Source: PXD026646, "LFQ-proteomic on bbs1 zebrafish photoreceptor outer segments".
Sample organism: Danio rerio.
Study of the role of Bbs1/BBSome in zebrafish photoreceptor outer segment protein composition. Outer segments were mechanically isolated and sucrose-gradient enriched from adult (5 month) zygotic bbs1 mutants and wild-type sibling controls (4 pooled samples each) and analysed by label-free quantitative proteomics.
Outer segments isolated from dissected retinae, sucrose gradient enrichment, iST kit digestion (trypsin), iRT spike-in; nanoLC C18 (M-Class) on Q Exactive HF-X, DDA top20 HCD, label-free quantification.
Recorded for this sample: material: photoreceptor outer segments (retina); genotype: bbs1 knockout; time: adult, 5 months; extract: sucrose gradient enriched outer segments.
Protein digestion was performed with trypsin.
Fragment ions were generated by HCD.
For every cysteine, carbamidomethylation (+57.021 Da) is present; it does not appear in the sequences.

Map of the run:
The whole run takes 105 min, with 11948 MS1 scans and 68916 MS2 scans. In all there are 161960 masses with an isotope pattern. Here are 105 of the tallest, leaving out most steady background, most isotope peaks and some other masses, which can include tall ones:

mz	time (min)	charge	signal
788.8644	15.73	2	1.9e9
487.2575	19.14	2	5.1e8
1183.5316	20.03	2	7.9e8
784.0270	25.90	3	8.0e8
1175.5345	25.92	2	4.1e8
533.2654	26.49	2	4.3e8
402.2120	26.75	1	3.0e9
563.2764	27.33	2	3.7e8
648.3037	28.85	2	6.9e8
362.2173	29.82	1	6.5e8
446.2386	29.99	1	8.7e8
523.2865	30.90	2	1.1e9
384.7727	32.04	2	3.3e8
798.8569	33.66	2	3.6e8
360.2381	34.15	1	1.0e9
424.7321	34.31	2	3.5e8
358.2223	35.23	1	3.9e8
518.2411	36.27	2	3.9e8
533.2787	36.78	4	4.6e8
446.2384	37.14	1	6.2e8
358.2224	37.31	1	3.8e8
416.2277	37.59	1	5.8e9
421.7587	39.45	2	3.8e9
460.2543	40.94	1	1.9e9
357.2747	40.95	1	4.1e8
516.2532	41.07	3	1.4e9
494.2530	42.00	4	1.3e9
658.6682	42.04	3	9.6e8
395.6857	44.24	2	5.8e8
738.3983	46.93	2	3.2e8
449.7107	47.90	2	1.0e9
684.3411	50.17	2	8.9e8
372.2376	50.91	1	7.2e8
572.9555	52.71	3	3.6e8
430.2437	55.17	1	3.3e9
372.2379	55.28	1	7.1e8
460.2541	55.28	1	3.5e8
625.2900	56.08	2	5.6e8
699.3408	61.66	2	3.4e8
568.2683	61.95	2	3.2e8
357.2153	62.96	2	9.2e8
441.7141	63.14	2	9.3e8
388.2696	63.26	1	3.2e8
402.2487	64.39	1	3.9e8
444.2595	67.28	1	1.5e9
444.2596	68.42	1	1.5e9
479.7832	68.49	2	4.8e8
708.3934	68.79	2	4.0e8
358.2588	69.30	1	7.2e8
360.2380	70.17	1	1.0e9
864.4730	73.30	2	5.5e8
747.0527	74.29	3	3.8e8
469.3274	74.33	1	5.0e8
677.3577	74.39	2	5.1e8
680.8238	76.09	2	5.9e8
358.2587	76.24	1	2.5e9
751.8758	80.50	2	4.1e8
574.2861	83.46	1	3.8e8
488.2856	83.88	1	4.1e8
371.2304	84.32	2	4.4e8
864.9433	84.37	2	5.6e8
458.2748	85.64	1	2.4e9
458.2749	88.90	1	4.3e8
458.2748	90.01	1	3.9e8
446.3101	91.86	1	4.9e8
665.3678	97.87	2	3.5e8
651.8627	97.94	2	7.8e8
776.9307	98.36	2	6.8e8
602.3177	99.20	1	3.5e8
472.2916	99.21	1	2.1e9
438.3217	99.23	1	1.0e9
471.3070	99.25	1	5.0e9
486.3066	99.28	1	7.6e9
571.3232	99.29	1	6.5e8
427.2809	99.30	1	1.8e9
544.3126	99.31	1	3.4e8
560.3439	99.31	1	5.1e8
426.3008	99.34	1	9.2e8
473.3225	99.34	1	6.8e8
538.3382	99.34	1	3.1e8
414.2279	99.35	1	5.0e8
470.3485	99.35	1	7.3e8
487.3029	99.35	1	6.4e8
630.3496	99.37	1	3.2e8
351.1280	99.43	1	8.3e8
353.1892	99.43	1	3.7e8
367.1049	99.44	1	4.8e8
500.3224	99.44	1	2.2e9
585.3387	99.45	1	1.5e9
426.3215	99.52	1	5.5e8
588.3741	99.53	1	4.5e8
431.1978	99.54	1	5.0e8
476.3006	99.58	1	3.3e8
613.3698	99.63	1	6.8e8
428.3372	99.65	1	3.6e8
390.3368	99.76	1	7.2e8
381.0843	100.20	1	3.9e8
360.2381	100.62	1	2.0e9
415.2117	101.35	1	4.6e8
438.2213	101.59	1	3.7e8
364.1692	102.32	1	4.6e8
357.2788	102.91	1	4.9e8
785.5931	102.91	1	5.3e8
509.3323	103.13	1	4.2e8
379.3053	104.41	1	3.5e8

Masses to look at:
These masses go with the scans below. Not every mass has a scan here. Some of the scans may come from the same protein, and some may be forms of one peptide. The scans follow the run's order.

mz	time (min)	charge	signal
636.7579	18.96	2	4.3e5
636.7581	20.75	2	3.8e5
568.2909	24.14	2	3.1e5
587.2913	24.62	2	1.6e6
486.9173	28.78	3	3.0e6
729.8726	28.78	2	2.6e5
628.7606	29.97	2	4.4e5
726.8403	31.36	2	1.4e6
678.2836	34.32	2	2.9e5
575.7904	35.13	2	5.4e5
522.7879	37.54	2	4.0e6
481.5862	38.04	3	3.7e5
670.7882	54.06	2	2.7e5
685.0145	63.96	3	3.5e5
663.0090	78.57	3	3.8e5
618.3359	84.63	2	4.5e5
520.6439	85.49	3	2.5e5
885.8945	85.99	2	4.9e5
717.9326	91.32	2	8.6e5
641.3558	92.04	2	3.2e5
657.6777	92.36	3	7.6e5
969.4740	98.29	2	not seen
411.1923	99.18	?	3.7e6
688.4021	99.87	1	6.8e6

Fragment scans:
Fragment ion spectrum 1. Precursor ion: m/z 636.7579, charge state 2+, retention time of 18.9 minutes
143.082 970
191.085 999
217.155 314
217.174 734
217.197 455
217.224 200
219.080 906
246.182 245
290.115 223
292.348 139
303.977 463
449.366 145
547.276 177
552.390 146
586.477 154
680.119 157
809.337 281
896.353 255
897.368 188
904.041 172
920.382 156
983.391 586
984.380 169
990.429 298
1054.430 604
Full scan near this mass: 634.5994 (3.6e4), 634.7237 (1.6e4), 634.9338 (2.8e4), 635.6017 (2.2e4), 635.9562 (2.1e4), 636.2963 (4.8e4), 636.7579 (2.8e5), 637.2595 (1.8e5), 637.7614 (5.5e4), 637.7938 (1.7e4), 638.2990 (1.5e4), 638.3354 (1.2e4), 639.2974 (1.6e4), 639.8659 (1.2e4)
Marked peaks:
  191.085 a2
  219.080 b2
  246.182 y2
  290.115 b3
  547.276 y5
  809.337 y7
  896.353 y8
  983.391 y9
  990.429 y10-64
  1054.430 y10
Peptide matches:
1) SMASSM(+15.99)DDGEVK (99%)
Protein: VAMP (vesicle-associated membrane protein)-associated protein B and C (vapb, Q6P2B0)

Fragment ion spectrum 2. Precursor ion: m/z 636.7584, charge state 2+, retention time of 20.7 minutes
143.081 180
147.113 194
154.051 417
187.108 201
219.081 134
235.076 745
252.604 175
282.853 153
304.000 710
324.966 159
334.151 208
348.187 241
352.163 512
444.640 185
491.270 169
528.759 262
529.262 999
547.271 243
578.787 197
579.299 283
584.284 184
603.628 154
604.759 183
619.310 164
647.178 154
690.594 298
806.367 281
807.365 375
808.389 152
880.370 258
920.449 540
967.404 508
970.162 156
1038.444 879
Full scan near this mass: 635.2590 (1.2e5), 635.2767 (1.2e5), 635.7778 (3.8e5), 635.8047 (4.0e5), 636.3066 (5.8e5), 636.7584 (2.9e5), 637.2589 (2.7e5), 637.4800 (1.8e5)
Marked peaks:
  147.113 y1
  235.076 b2
  529.262 y5-18
  547.271 y5
  604.759 precursor-64^2+
  880.370 y8
  967.404 y9
  1038.444 y10
Peptide matches:
1) SM(+15.99)ASSMDDGEVK (90%)
Protein: VAMP (vesicle-associated membrane protein)-associated protein B and C (vapb, Q6P2B0)

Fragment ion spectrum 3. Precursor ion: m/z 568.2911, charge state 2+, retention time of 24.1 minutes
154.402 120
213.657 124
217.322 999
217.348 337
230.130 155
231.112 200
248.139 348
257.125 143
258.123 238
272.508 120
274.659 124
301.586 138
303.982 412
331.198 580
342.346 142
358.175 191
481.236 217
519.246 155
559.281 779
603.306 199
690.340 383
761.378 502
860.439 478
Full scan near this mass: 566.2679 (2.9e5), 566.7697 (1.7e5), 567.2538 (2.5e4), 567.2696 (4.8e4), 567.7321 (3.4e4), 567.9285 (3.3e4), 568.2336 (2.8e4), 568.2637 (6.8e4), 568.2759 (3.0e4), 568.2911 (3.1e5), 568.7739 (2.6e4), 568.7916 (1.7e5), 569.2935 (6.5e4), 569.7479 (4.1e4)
Marked peaks:
  248.139 a2
  258.123 b2-18
  331.198 y3
  358.175 b3-17
  559.281 precursor-18^2+
  603.306 y6
  690.340 y7
  761.378 y8
  860.439 y9
Peptide matches:
1) QFVASNSAPSK (99%)
Protein: TBC1 domain family member 24 (tbc1d24, A0A8M1RN56)

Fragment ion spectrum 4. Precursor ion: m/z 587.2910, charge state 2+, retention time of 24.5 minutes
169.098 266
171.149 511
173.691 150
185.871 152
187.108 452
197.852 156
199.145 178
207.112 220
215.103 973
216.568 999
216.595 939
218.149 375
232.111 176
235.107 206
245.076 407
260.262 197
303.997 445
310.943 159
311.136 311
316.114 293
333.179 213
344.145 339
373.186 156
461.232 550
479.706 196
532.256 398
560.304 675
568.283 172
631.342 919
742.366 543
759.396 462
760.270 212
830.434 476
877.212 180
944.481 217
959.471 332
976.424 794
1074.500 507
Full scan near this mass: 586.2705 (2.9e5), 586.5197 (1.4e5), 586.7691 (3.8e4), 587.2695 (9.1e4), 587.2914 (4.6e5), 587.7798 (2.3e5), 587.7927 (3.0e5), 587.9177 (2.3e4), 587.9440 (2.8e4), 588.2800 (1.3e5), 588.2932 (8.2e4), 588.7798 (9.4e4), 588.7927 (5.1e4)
Marked peaks:
  187.108 a2
  215.103 b2
  218.149 y2
  245.076 internal DE
  316.114 internal DEA
  333.179 y3
  344.145 b3
  461.232 y4
  560.304 y5
  631.342 y6
  742.366 y7-17
  759.396 y7
  830.434 y8
  959.471 y9
  1074.500 y10
Peptide matches:
1) VDEAQAVQDAK (99%)
Protein: Annexin A4 isoform X1 (anxa4, A0AC58GJ28)

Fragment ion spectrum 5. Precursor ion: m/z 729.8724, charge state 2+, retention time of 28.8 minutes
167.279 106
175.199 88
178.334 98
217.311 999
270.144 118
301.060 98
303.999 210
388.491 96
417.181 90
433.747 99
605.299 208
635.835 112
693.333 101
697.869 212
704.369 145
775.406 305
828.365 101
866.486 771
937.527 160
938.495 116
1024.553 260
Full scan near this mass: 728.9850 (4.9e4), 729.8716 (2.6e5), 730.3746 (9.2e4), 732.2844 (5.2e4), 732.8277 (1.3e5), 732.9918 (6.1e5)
Marked peaks:
  270.144 b3-18
  417.181 b4-18
  433.747 y8^2+
  635.835 y12^2+
  866.486 y8
  937.527 y9
  1024.553 y10
Peptide matches:
1) STVM(+15.99)SAPHSSLAVR (90%)
Protein: VAMP (vesicle-associated membrane protein)-associated protein B and C (vapb, Q6P2B0)

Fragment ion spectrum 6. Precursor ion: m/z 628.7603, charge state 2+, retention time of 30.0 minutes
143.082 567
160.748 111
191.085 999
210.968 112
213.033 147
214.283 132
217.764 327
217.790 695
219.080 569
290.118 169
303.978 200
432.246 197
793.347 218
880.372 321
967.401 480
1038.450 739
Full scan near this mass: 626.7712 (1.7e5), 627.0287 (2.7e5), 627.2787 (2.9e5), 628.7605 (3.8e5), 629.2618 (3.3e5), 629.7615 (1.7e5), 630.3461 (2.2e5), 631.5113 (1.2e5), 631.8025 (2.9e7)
Relative to scan 1, this peptide measures about 16.00 Da lighter. The peaks in common include that scan's b2 and b3. Shifted by that mass: that scan's y7 to 793.347, y8 to 880.372, y9 to 967.401, y10 to 1038.450.
Marked peaks:
  191.085 a2
  219.080 b2
  290.118 b3
  432.246 y4
  793.347 y7
  880.372 y8
  967.401 y9
  1038.450 y10
Peptide matches:
1) SMASSMDDGEVK (90%)
Protein: VAMP (vesicle-associated membrane protein)-associated protein B and C (vapb, Q6P2B0)

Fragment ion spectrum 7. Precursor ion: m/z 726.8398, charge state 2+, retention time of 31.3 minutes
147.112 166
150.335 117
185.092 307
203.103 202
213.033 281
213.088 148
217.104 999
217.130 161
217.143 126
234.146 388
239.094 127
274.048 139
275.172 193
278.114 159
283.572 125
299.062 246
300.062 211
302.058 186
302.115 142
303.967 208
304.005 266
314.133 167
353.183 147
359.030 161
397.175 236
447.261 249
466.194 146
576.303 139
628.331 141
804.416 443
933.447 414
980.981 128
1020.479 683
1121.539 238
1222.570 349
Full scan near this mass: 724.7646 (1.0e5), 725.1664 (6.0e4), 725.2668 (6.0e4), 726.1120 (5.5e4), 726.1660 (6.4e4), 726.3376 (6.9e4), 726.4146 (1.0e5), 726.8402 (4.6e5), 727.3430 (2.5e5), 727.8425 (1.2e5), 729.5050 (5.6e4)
Marked peaks:
  147.112 y1
  203.103 a2
  213.088 b2-18
  234.146 y2
  314.133 b3-18
  447.261 y4
  576.303 y5
  804.416 y7
  933.447 y8
  1020.479 y9
  1121.539 y10
  1222.570 y11
Peptide matches:
1) ETTTSEDLENVSK (99%)
Protein: Ermin (ermn, A0AC58FWV5)

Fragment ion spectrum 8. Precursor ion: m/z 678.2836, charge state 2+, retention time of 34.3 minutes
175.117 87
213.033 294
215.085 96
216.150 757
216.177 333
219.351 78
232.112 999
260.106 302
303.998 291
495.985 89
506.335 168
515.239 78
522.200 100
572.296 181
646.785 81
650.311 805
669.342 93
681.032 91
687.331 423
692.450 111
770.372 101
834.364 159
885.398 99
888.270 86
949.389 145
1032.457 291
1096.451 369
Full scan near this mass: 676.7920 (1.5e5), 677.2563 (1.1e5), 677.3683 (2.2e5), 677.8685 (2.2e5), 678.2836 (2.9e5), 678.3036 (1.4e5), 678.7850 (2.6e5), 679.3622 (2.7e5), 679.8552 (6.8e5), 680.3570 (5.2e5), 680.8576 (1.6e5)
Marked peaks:
  232.112 a2
  260.106 b2
  522.200 b4
  687.331 y6
  834.364 y7
  885.398 y8-64
  949.389 y8
  1032.457 y9-64
  1096.451 y9
Peptide matches:
1) CVFDM(+15.99)PAENEK (90%)
Protein: VAMP (vesicle-associated membrane protein)-associated protein B and C (vapb, Q6P2B0)

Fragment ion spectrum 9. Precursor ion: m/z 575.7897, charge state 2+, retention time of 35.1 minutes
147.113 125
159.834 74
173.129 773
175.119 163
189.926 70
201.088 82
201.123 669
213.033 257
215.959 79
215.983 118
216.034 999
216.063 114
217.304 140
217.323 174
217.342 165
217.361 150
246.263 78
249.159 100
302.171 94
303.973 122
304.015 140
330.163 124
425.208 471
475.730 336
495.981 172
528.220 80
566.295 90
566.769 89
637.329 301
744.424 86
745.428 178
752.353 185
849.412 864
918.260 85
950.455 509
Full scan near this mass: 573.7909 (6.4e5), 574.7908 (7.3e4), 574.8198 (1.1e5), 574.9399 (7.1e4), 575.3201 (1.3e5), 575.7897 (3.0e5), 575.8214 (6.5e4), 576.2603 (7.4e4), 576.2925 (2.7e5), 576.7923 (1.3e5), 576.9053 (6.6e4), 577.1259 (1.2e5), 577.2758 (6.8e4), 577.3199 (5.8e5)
Marked peaks:
  173.129 a2
  175.119 y1
  201.088 internal AE
  201.123 b2
  302.171 b3
  425.208 y7^2+
  475.730 y8^2+
  566.295 y4
  637.329 y5
  752.353 y6
  849.412 y7
  950.455 y8
Peptide matches:
1) TVTPDAEVYR (99%)
Protein: TBC1 domain family member 24 (tbc1d24, A0A8M1RN56)

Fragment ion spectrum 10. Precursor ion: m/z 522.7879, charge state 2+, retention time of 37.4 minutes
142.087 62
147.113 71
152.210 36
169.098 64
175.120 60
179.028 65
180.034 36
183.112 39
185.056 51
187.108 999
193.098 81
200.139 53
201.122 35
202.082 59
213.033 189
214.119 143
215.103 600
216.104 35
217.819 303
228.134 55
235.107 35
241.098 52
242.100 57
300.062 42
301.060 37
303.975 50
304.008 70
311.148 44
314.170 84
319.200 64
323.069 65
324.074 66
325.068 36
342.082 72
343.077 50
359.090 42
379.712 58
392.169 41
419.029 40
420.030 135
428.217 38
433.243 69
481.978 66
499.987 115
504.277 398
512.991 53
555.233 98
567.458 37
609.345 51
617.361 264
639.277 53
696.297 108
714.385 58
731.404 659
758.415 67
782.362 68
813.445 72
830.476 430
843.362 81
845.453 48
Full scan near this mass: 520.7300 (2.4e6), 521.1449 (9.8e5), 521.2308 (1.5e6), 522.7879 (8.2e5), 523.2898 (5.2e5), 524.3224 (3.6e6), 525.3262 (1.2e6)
Marked peaks:
  147.113 y1
  187.108 a2
  200.139 y2-18
  201.122 y2-17
  214.119 internal VN
  215.103 b2
  228.134 internal NI
  314.170 b3
  319.200 y3
  428.217 b4
  433.243 y4
  504.277 y5
  617.361 y6
  714.385 y7-17
  731.404 y7
  813.445 y8-17
  830.476 y8
Peptide matches:
1) DVVNIANTAK (99%)
Protein: Ubiquinone biosynthesis protein (coq9, A5PLI6)

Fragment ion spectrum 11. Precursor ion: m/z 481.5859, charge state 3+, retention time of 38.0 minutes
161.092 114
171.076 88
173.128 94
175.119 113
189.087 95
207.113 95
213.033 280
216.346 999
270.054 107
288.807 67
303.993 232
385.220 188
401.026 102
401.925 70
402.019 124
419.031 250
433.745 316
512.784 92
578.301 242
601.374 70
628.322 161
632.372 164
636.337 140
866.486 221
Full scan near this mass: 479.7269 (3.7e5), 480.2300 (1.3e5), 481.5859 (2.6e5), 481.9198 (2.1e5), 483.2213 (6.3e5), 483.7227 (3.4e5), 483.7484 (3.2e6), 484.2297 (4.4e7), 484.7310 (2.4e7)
Marked peaks:
  161.092 a2
  171.076 b2-18
  175.119 y1
  189.087 b2
  385.220 y7^2+
  433.745 y8^2+
  512.784 y10^2+
  578.301 y11^2+
  632.372 y6
  866.486 y8
Peptide matches:
1) STVMSAPHSSLAVR (99%)
Protein: VAMP (vesicle-associated membrane protein)-associated protein B and C (vapb, Q6P2B0)

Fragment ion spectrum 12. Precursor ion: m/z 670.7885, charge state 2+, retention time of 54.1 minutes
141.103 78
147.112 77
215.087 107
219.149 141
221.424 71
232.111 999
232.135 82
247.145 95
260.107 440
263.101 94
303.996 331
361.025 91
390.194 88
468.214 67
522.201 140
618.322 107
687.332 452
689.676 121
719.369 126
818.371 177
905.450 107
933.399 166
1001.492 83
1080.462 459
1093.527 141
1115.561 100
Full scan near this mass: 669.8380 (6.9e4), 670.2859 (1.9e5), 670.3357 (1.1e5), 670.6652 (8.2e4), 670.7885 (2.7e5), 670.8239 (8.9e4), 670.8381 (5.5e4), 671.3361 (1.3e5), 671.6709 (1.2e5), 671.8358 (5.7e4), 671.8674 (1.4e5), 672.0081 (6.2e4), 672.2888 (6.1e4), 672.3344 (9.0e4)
Marked peaks:
  147.112 y1
  219.149 internal VF-28
  232.111 a2
  247.145 internal VF
  260.107 b2
  263.101 internal FD
  390.194 y3
  522.201 b4
  687.332 y6
  818.371 y7
  933.399 y8
  1080.462 y9
Peptide matches:
1) CVFDMPAENEK isolated at M+1 (99%)
Protein: VAMP (vesicle-associated membrane protein)-associated protein B and C (vapb, Q6P2B0)

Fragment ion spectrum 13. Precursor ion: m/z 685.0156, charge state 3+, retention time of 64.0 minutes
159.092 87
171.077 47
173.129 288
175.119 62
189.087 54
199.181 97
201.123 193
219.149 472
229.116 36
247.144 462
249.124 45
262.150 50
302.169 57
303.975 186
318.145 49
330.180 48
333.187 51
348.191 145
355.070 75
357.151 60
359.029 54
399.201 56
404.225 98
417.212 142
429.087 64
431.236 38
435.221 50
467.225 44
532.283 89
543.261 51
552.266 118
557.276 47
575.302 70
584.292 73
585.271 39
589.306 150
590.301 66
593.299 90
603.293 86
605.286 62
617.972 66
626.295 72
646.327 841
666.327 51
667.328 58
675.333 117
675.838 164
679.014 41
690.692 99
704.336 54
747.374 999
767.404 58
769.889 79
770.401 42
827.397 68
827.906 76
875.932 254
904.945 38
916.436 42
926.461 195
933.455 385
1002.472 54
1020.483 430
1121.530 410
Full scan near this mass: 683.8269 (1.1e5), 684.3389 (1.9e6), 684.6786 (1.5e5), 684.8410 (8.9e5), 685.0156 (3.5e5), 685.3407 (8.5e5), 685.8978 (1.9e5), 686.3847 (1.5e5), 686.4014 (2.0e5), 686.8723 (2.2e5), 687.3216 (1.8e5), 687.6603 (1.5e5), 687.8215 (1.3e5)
Marked peaks:
  159.092 y3-18^2+
  173.129 a2
  201.123 b2
  302.169 b3
  584.292 y16^3+
  593.299 y6
  617.972 y17^3+
  675.333 y7-17
  679.014 precursor-17^3+
  769.889 y14^2+
  827.397 y15^2+
  827.906 y15^2+ isotope
  875.932 y16^2+
  926.461 y17^2+
Peptide matches:
1) TVTPDAEVYRDIVGNSTSK isolated at M+1 (60%)
Protein: TBC1 domain family member 24 (tbc1d24, A0A8M1RN56), if the peptide is right

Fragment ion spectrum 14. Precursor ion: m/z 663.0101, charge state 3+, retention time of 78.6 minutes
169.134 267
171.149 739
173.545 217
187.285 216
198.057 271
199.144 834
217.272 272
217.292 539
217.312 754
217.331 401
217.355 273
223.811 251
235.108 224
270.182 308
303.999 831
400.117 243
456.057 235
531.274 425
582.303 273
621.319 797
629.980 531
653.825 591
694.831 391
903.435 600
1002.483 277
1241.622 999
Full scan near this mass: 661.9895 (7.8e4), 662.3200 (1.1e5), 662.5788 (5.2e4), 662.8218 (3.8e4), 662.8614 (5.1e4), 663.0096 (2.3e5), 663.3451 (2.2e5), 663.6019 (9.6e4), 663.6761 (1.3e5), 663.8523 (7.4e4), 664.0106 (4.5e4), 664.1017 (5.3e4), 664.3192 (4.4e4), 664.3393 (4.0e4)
Marked peaks:
  171.149 a2
  199.144 b2
  270.182 internal VGL
  621.319 y11^2+
  694.831 y12^2+
  903.435 y7
  1002.483 y8
  1241.622 y11
Peptide matches:
1) VVVGLMM(+15.99)PAAVYDAHELR (85%)
2) VVVGLM(+15.99)MPAAVYDAHELR (5%)
Protein: Annexin A4 isoform X1 (anxa4, A0AC58GJ28)

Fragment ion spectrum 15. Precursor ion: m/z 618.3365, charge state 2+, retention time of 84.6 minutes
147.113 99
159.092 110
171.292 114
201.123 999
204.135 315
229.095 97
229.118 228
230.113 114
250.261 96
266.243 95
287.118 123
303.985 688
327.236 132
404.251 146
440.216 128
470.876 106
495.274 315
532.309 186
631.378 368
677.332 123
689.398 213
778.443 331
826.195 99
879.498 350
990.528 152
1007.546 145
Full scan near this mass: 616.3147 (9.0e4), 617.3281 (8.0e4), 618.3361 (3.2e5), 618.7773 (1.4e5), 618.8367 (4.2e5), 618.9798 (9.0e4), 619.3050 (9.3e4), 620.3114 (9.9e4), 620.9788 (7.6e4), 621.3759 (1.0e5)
Marked peaks:
  147.113 y1
  201.123 a2
  204.135 y2
  229.118 b2
  230.113 internal QT
  404.251 y4
  440.216 b4-18
  495.274 y9-18^2+
  532.309 y5
  631.378 y6
  778.443 y7
  879.498 y8
  990.528 y9-17
  1007.546 y9
Peptide matches:
1) DIQTFVQSIGK (99%)
Protein: TBC1 domain family member 24 (tbc1d24, A0A8M1RN56)

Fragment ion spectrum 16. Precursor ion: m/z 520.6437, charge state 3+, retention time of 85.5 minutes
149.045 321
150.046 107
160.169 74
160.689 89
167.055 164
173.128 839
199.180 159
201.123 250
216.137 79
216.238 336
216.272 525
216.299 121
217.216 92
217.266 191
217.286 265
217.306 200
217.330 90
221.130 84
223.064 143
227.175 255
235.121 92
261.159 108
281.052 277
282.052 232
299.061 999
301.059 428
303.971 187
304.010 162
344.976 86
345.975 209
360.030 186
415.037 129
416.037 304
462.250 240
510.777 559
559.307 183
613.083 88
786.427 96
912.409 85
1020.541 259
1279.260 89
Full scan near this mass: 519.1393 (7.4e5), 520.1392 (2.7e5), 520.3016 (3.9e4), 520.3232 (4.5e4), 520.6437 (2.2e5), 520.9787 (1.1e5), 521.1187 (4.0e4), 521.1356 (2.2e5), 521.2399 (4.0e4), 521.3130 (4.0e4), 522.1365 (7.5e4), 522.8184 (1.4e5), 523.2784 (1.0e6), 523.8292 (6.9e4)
Marked peaks:
  173.128 a2
  201.123 b2
  462.250 y4
  510.777 y9^2+
  559.307 y5
  786.427 y7
  1020.541 y9
Peptide matches:
1) SILLLPHNIPDSLK (85%)
Protein: Ubiquinone biosynthesis protein (coq9, A5PLI6)

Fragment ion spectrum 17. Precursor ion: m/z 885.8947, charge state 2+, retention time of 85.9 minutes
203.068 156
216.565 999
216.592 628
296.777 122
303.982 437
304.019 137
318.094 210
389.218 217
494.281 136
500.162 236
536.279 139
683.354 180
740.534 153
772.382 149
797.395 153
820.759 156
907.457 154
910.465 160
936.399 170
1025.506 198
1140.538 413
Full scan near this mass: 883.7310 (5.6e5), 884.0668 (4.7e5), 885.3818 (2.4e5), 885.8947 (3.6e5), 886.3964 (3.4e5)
Marked peaks:
  318.094 internal SDD
  389.218 y3
  500.162 b5-18
  536.279 y4
  683.354 y5
  797.395 y6
  910.465 y7
  1025.506 y8
  1140.538 y9
Peptide matches:
1) EASDDLDDLNFFNQK (99%)
Protein: Eukaryotic translation initiation factor 2 subunit 2 (eif2s2, Q6NY78)

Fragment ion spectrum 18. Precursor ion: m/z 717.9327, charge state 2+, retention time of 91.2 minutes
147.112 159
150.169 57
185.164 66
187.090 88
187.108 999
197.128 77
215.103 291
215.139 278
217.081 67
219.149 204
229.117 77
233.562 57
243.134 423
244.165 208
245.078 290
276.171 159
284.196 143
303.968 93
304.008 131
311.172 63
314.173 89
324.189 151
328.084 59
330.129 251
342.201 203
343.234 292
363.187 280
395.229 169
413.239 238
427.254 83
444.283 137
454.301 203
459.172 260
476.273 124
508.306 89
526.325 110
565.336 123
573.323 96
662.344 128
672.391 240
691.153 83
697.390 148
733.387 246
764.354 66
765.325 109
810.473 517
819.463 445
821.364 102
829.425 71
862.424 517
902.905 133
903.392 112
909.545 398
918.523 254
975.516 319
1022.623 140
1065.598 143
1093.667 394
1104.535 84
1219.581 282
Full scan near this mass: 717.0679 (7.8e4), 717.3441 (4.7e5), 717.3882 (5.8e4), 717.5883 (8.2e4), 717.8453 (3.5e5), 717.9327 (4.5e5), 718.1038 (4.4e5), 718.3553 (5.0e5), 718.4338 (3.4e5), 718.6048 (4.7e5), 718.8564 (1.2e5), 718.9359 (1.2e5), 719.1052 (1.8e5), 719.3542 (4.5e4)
Marked peaks:
  147.112 y1
  215.139 a2
  243.134 b2
  244.165 y2
  284.196 internal LVA
  324.189 b3-18
  342.201 b3
  395.229 b4-18
  413.239 b4
  454.301 y4
  508.306 b5-18
  526.325 b5
  565.336 y5-17
  697.390 y6
  810.473 y7
  909.545 y8
  1022.623 y9
  1093.667 y10
Peptide matches:
1) ELVALVIDQPLPK (99%)
Protein: Nectin cell adhesion molecule 3 (pvrl2l, A0A8M6YUI4)
Another precursor seems to contribute: DVDEIEAWISEK (2+), giving b2 215.103, b3 330.129, y3 363.187, b4 459.172, y4 476.273, y6 733.387, y7 862.424, y8 975.516, y10 1219.581

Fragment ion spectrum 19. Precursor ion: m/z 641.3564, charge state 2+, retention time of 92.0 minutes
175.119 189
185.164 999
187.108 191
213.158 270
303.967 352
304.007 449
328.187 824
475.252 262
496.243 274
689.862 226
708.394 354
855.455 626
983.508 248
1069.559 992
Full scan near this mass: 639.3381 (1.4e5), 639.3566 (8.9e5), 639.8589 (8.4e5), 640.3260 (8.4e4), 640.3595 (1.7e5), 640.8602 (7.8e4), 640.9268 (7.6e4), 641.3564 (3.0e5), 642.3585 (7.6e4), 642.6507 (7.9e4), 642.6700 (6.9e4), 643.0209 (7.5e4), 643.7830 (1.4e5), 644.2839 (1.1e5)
Marked peaks:
  185.164 a2
  213.158 b2
  328.187 b3
  475.252 internal LDVF
  496.243 y4
  708.394 y6
  855.455 y7
  1069.559 y9
Peptide matches:
1) VLDVFLVEGYK (85%)
Protein: TBC1 domain family member 24 (tbc1d24, A0A8M1RN56)

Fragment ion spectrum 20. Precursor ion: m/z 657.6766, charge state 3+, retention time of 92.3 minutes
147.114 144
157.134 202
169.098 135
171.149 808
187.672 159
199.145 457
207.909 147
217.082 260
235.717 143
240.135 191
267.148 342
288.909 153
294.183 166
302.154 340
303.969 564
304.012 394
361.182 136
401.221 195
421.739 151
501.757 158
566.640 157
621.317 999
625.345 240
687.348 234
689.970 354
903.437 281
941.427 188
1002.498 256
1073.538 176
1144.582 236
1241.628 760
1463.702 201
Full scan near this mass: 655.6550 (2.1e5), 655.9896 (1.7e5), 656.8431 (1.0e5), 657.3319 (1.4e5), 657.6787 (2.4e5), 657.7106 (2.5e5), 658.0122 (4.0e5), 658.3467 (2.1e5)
Against scan 14, this peptide measures about 16.00 Da lighter. Recurring here: that scan's b2, y7, y8, y11 and y11^2+.
Marked peaks:
  169.098 internal PA
  171.149 a2
  199.145 b2
  240.135 internal PAA
  302.154 internal GLM
  401.221 internal VGLM
  501.757 y8^2+
  621.317 y11^2+
  625.345 y5
  903.437 y7
  1002.498 y8
  1073.538 y9
  1144.582 y10
  1241.628 y11
Peptide matches:
1) VVVGLMMPAAVYDAHELR (90%)
Protein: Annexin A4 isoform X1 (anxa4, A0AC58GJ28)

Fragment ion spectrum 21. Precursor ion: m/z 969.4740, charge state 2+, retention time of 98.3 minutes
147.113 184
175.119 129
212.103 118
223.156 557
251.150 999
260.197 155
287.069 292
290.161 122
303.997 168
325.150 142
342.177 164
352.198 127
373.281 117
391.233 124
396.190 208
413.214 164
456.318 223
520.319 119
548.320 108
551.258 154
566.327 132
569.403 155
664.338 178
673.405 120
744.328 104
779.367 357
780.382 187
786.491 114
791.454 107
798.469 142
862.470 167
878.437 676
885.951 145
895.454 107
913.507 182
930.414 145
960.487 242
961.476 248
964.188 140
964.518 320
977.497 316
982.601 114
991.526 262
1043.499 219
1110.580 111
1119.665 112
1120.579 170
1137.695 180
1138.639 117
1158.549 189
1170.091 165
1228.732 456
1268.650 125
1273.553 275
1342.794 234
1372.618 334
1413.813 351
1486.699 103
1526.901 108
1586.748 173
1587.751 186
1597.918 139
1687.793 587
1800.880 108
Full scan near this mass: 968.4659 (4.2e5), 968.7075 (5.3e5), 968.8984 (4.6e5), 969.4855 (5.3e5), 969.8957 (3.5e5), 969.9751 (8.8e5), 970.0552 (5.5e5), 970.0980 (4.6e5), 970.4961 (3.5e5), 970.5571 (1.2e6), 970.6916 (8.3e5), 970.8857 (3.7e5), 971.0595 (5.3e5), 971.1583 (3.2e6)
Marked peaks:
  175.119 y1
  223.156 a2
  251.150 b2
  352.198 b3
  548.320 b5-18
  566.327 b5
  744.328 y6
  895.454 b8
  930.414 y7
  1043.499 y8
  1273.553 y10
  1372.618 y11
  1586.748 y13
  1587.751 y13 isotope
  1687.793 y14
  1800.880 y15
Peptide matches:
1) HLTTLVDDIWYYAGDR (99%)
Protein: Ubiquinone biosynthesis protein (coq9, A5PLI6)
Another precursor seems to contribute: QNVAIANPALGVSVLTPFK (2+), giving y1 147.113, b3 342.177, y3 391.233, b4 413.214, y12 1228.732, y14 1413.813, y15 1526.901

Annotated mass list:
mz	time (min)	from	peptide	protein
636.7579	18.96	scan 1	SMASSM(+15.99)DDGEVK	vapb
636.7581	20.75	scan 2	SM(+15.99)ASSMDDGEVK	vapb
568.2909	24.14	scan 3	QFVASNSAPSK	tbc1d24
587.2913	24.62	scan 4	VDEAQAVQDAK	anxa4
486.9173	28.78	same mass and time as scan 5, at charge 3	STVM(+15.99)SAPHSSLAVR	vapb
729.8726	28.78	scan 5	STVM(+15.99)SAPHSSLAVR	vapb
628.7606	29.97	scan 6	SMASSMDDGEVK	vapb
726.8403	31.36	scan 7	ETTTSEDLENVSK	ermn
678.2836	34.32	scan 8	CVFDM(+15.99)PAENEK	vapb
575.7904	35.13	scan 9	TVTPDAEVYR	tbc1d24
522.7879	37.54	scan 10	DVVNIANTAK	coq9
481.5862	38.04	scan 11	STVMSAPHSSLAVR	vapb
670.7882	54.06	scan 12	CVFDMPAENEK isolated at M+1	vapb
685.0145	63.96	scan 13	TVTPDAEVYRDIVGNSTSK isolated at M+1 (uncertain)	tbc1d24, if the peptide is right
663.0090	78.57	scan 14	VVVGLMM(+15.99)PAAVYDAHELR (site uncertain)	anxa4
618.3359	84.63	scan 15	DIQTFVQSIGK	tbc1d24
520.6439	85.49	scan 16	SILLLPHNIPDSLK	coq9
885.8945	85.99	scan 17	EASDDLDDLNFFNQK	eif2s2
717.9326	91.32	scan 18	ELVALVIDQPLPK	pvrl2l
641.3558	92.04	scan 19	VLDVFLVEGYK	tbc1d24
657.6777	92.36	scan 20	VVVGLMMPAAVYDAHELR	anxa4
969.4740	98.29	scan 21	HLTTLVDDIWYYAGDR	coq9
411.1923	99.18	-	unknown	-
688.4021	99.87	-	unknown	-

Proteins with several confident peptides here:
- Scans 1, 2, 5, 6, 8, 11 and 12: 3 peptides of VAMP (vesicle-associated membrane protein)-associated protein B and C (vapb, Q6P2B0). These scans cover residues 121-131, 155-166 and 201-214 of its 243 residues.
- Scans 3, 9, 15 and 19: 4 peptides of TBC1 domain family member 24 (tbc1d24, A0A8M1RN56). These scans cover residues 106-115, 268-278, 294-304 and 313-323 of its 606 residues. Scan 13 may belong here too.
- Scans 4, 14 and 20: 2 peptides of Annexin A4 isoform X1 (anxa4, A0AC58GJ28). These scans cover residues 81-98 and 168-178 of its 321 residues.
- Scans 10, 16 and 21: 3 peptides of Ubiquinone biosynthesis protein (coq9, A5PLI6). These scans cover residues 218-247 and 292-301 of its 331 residues.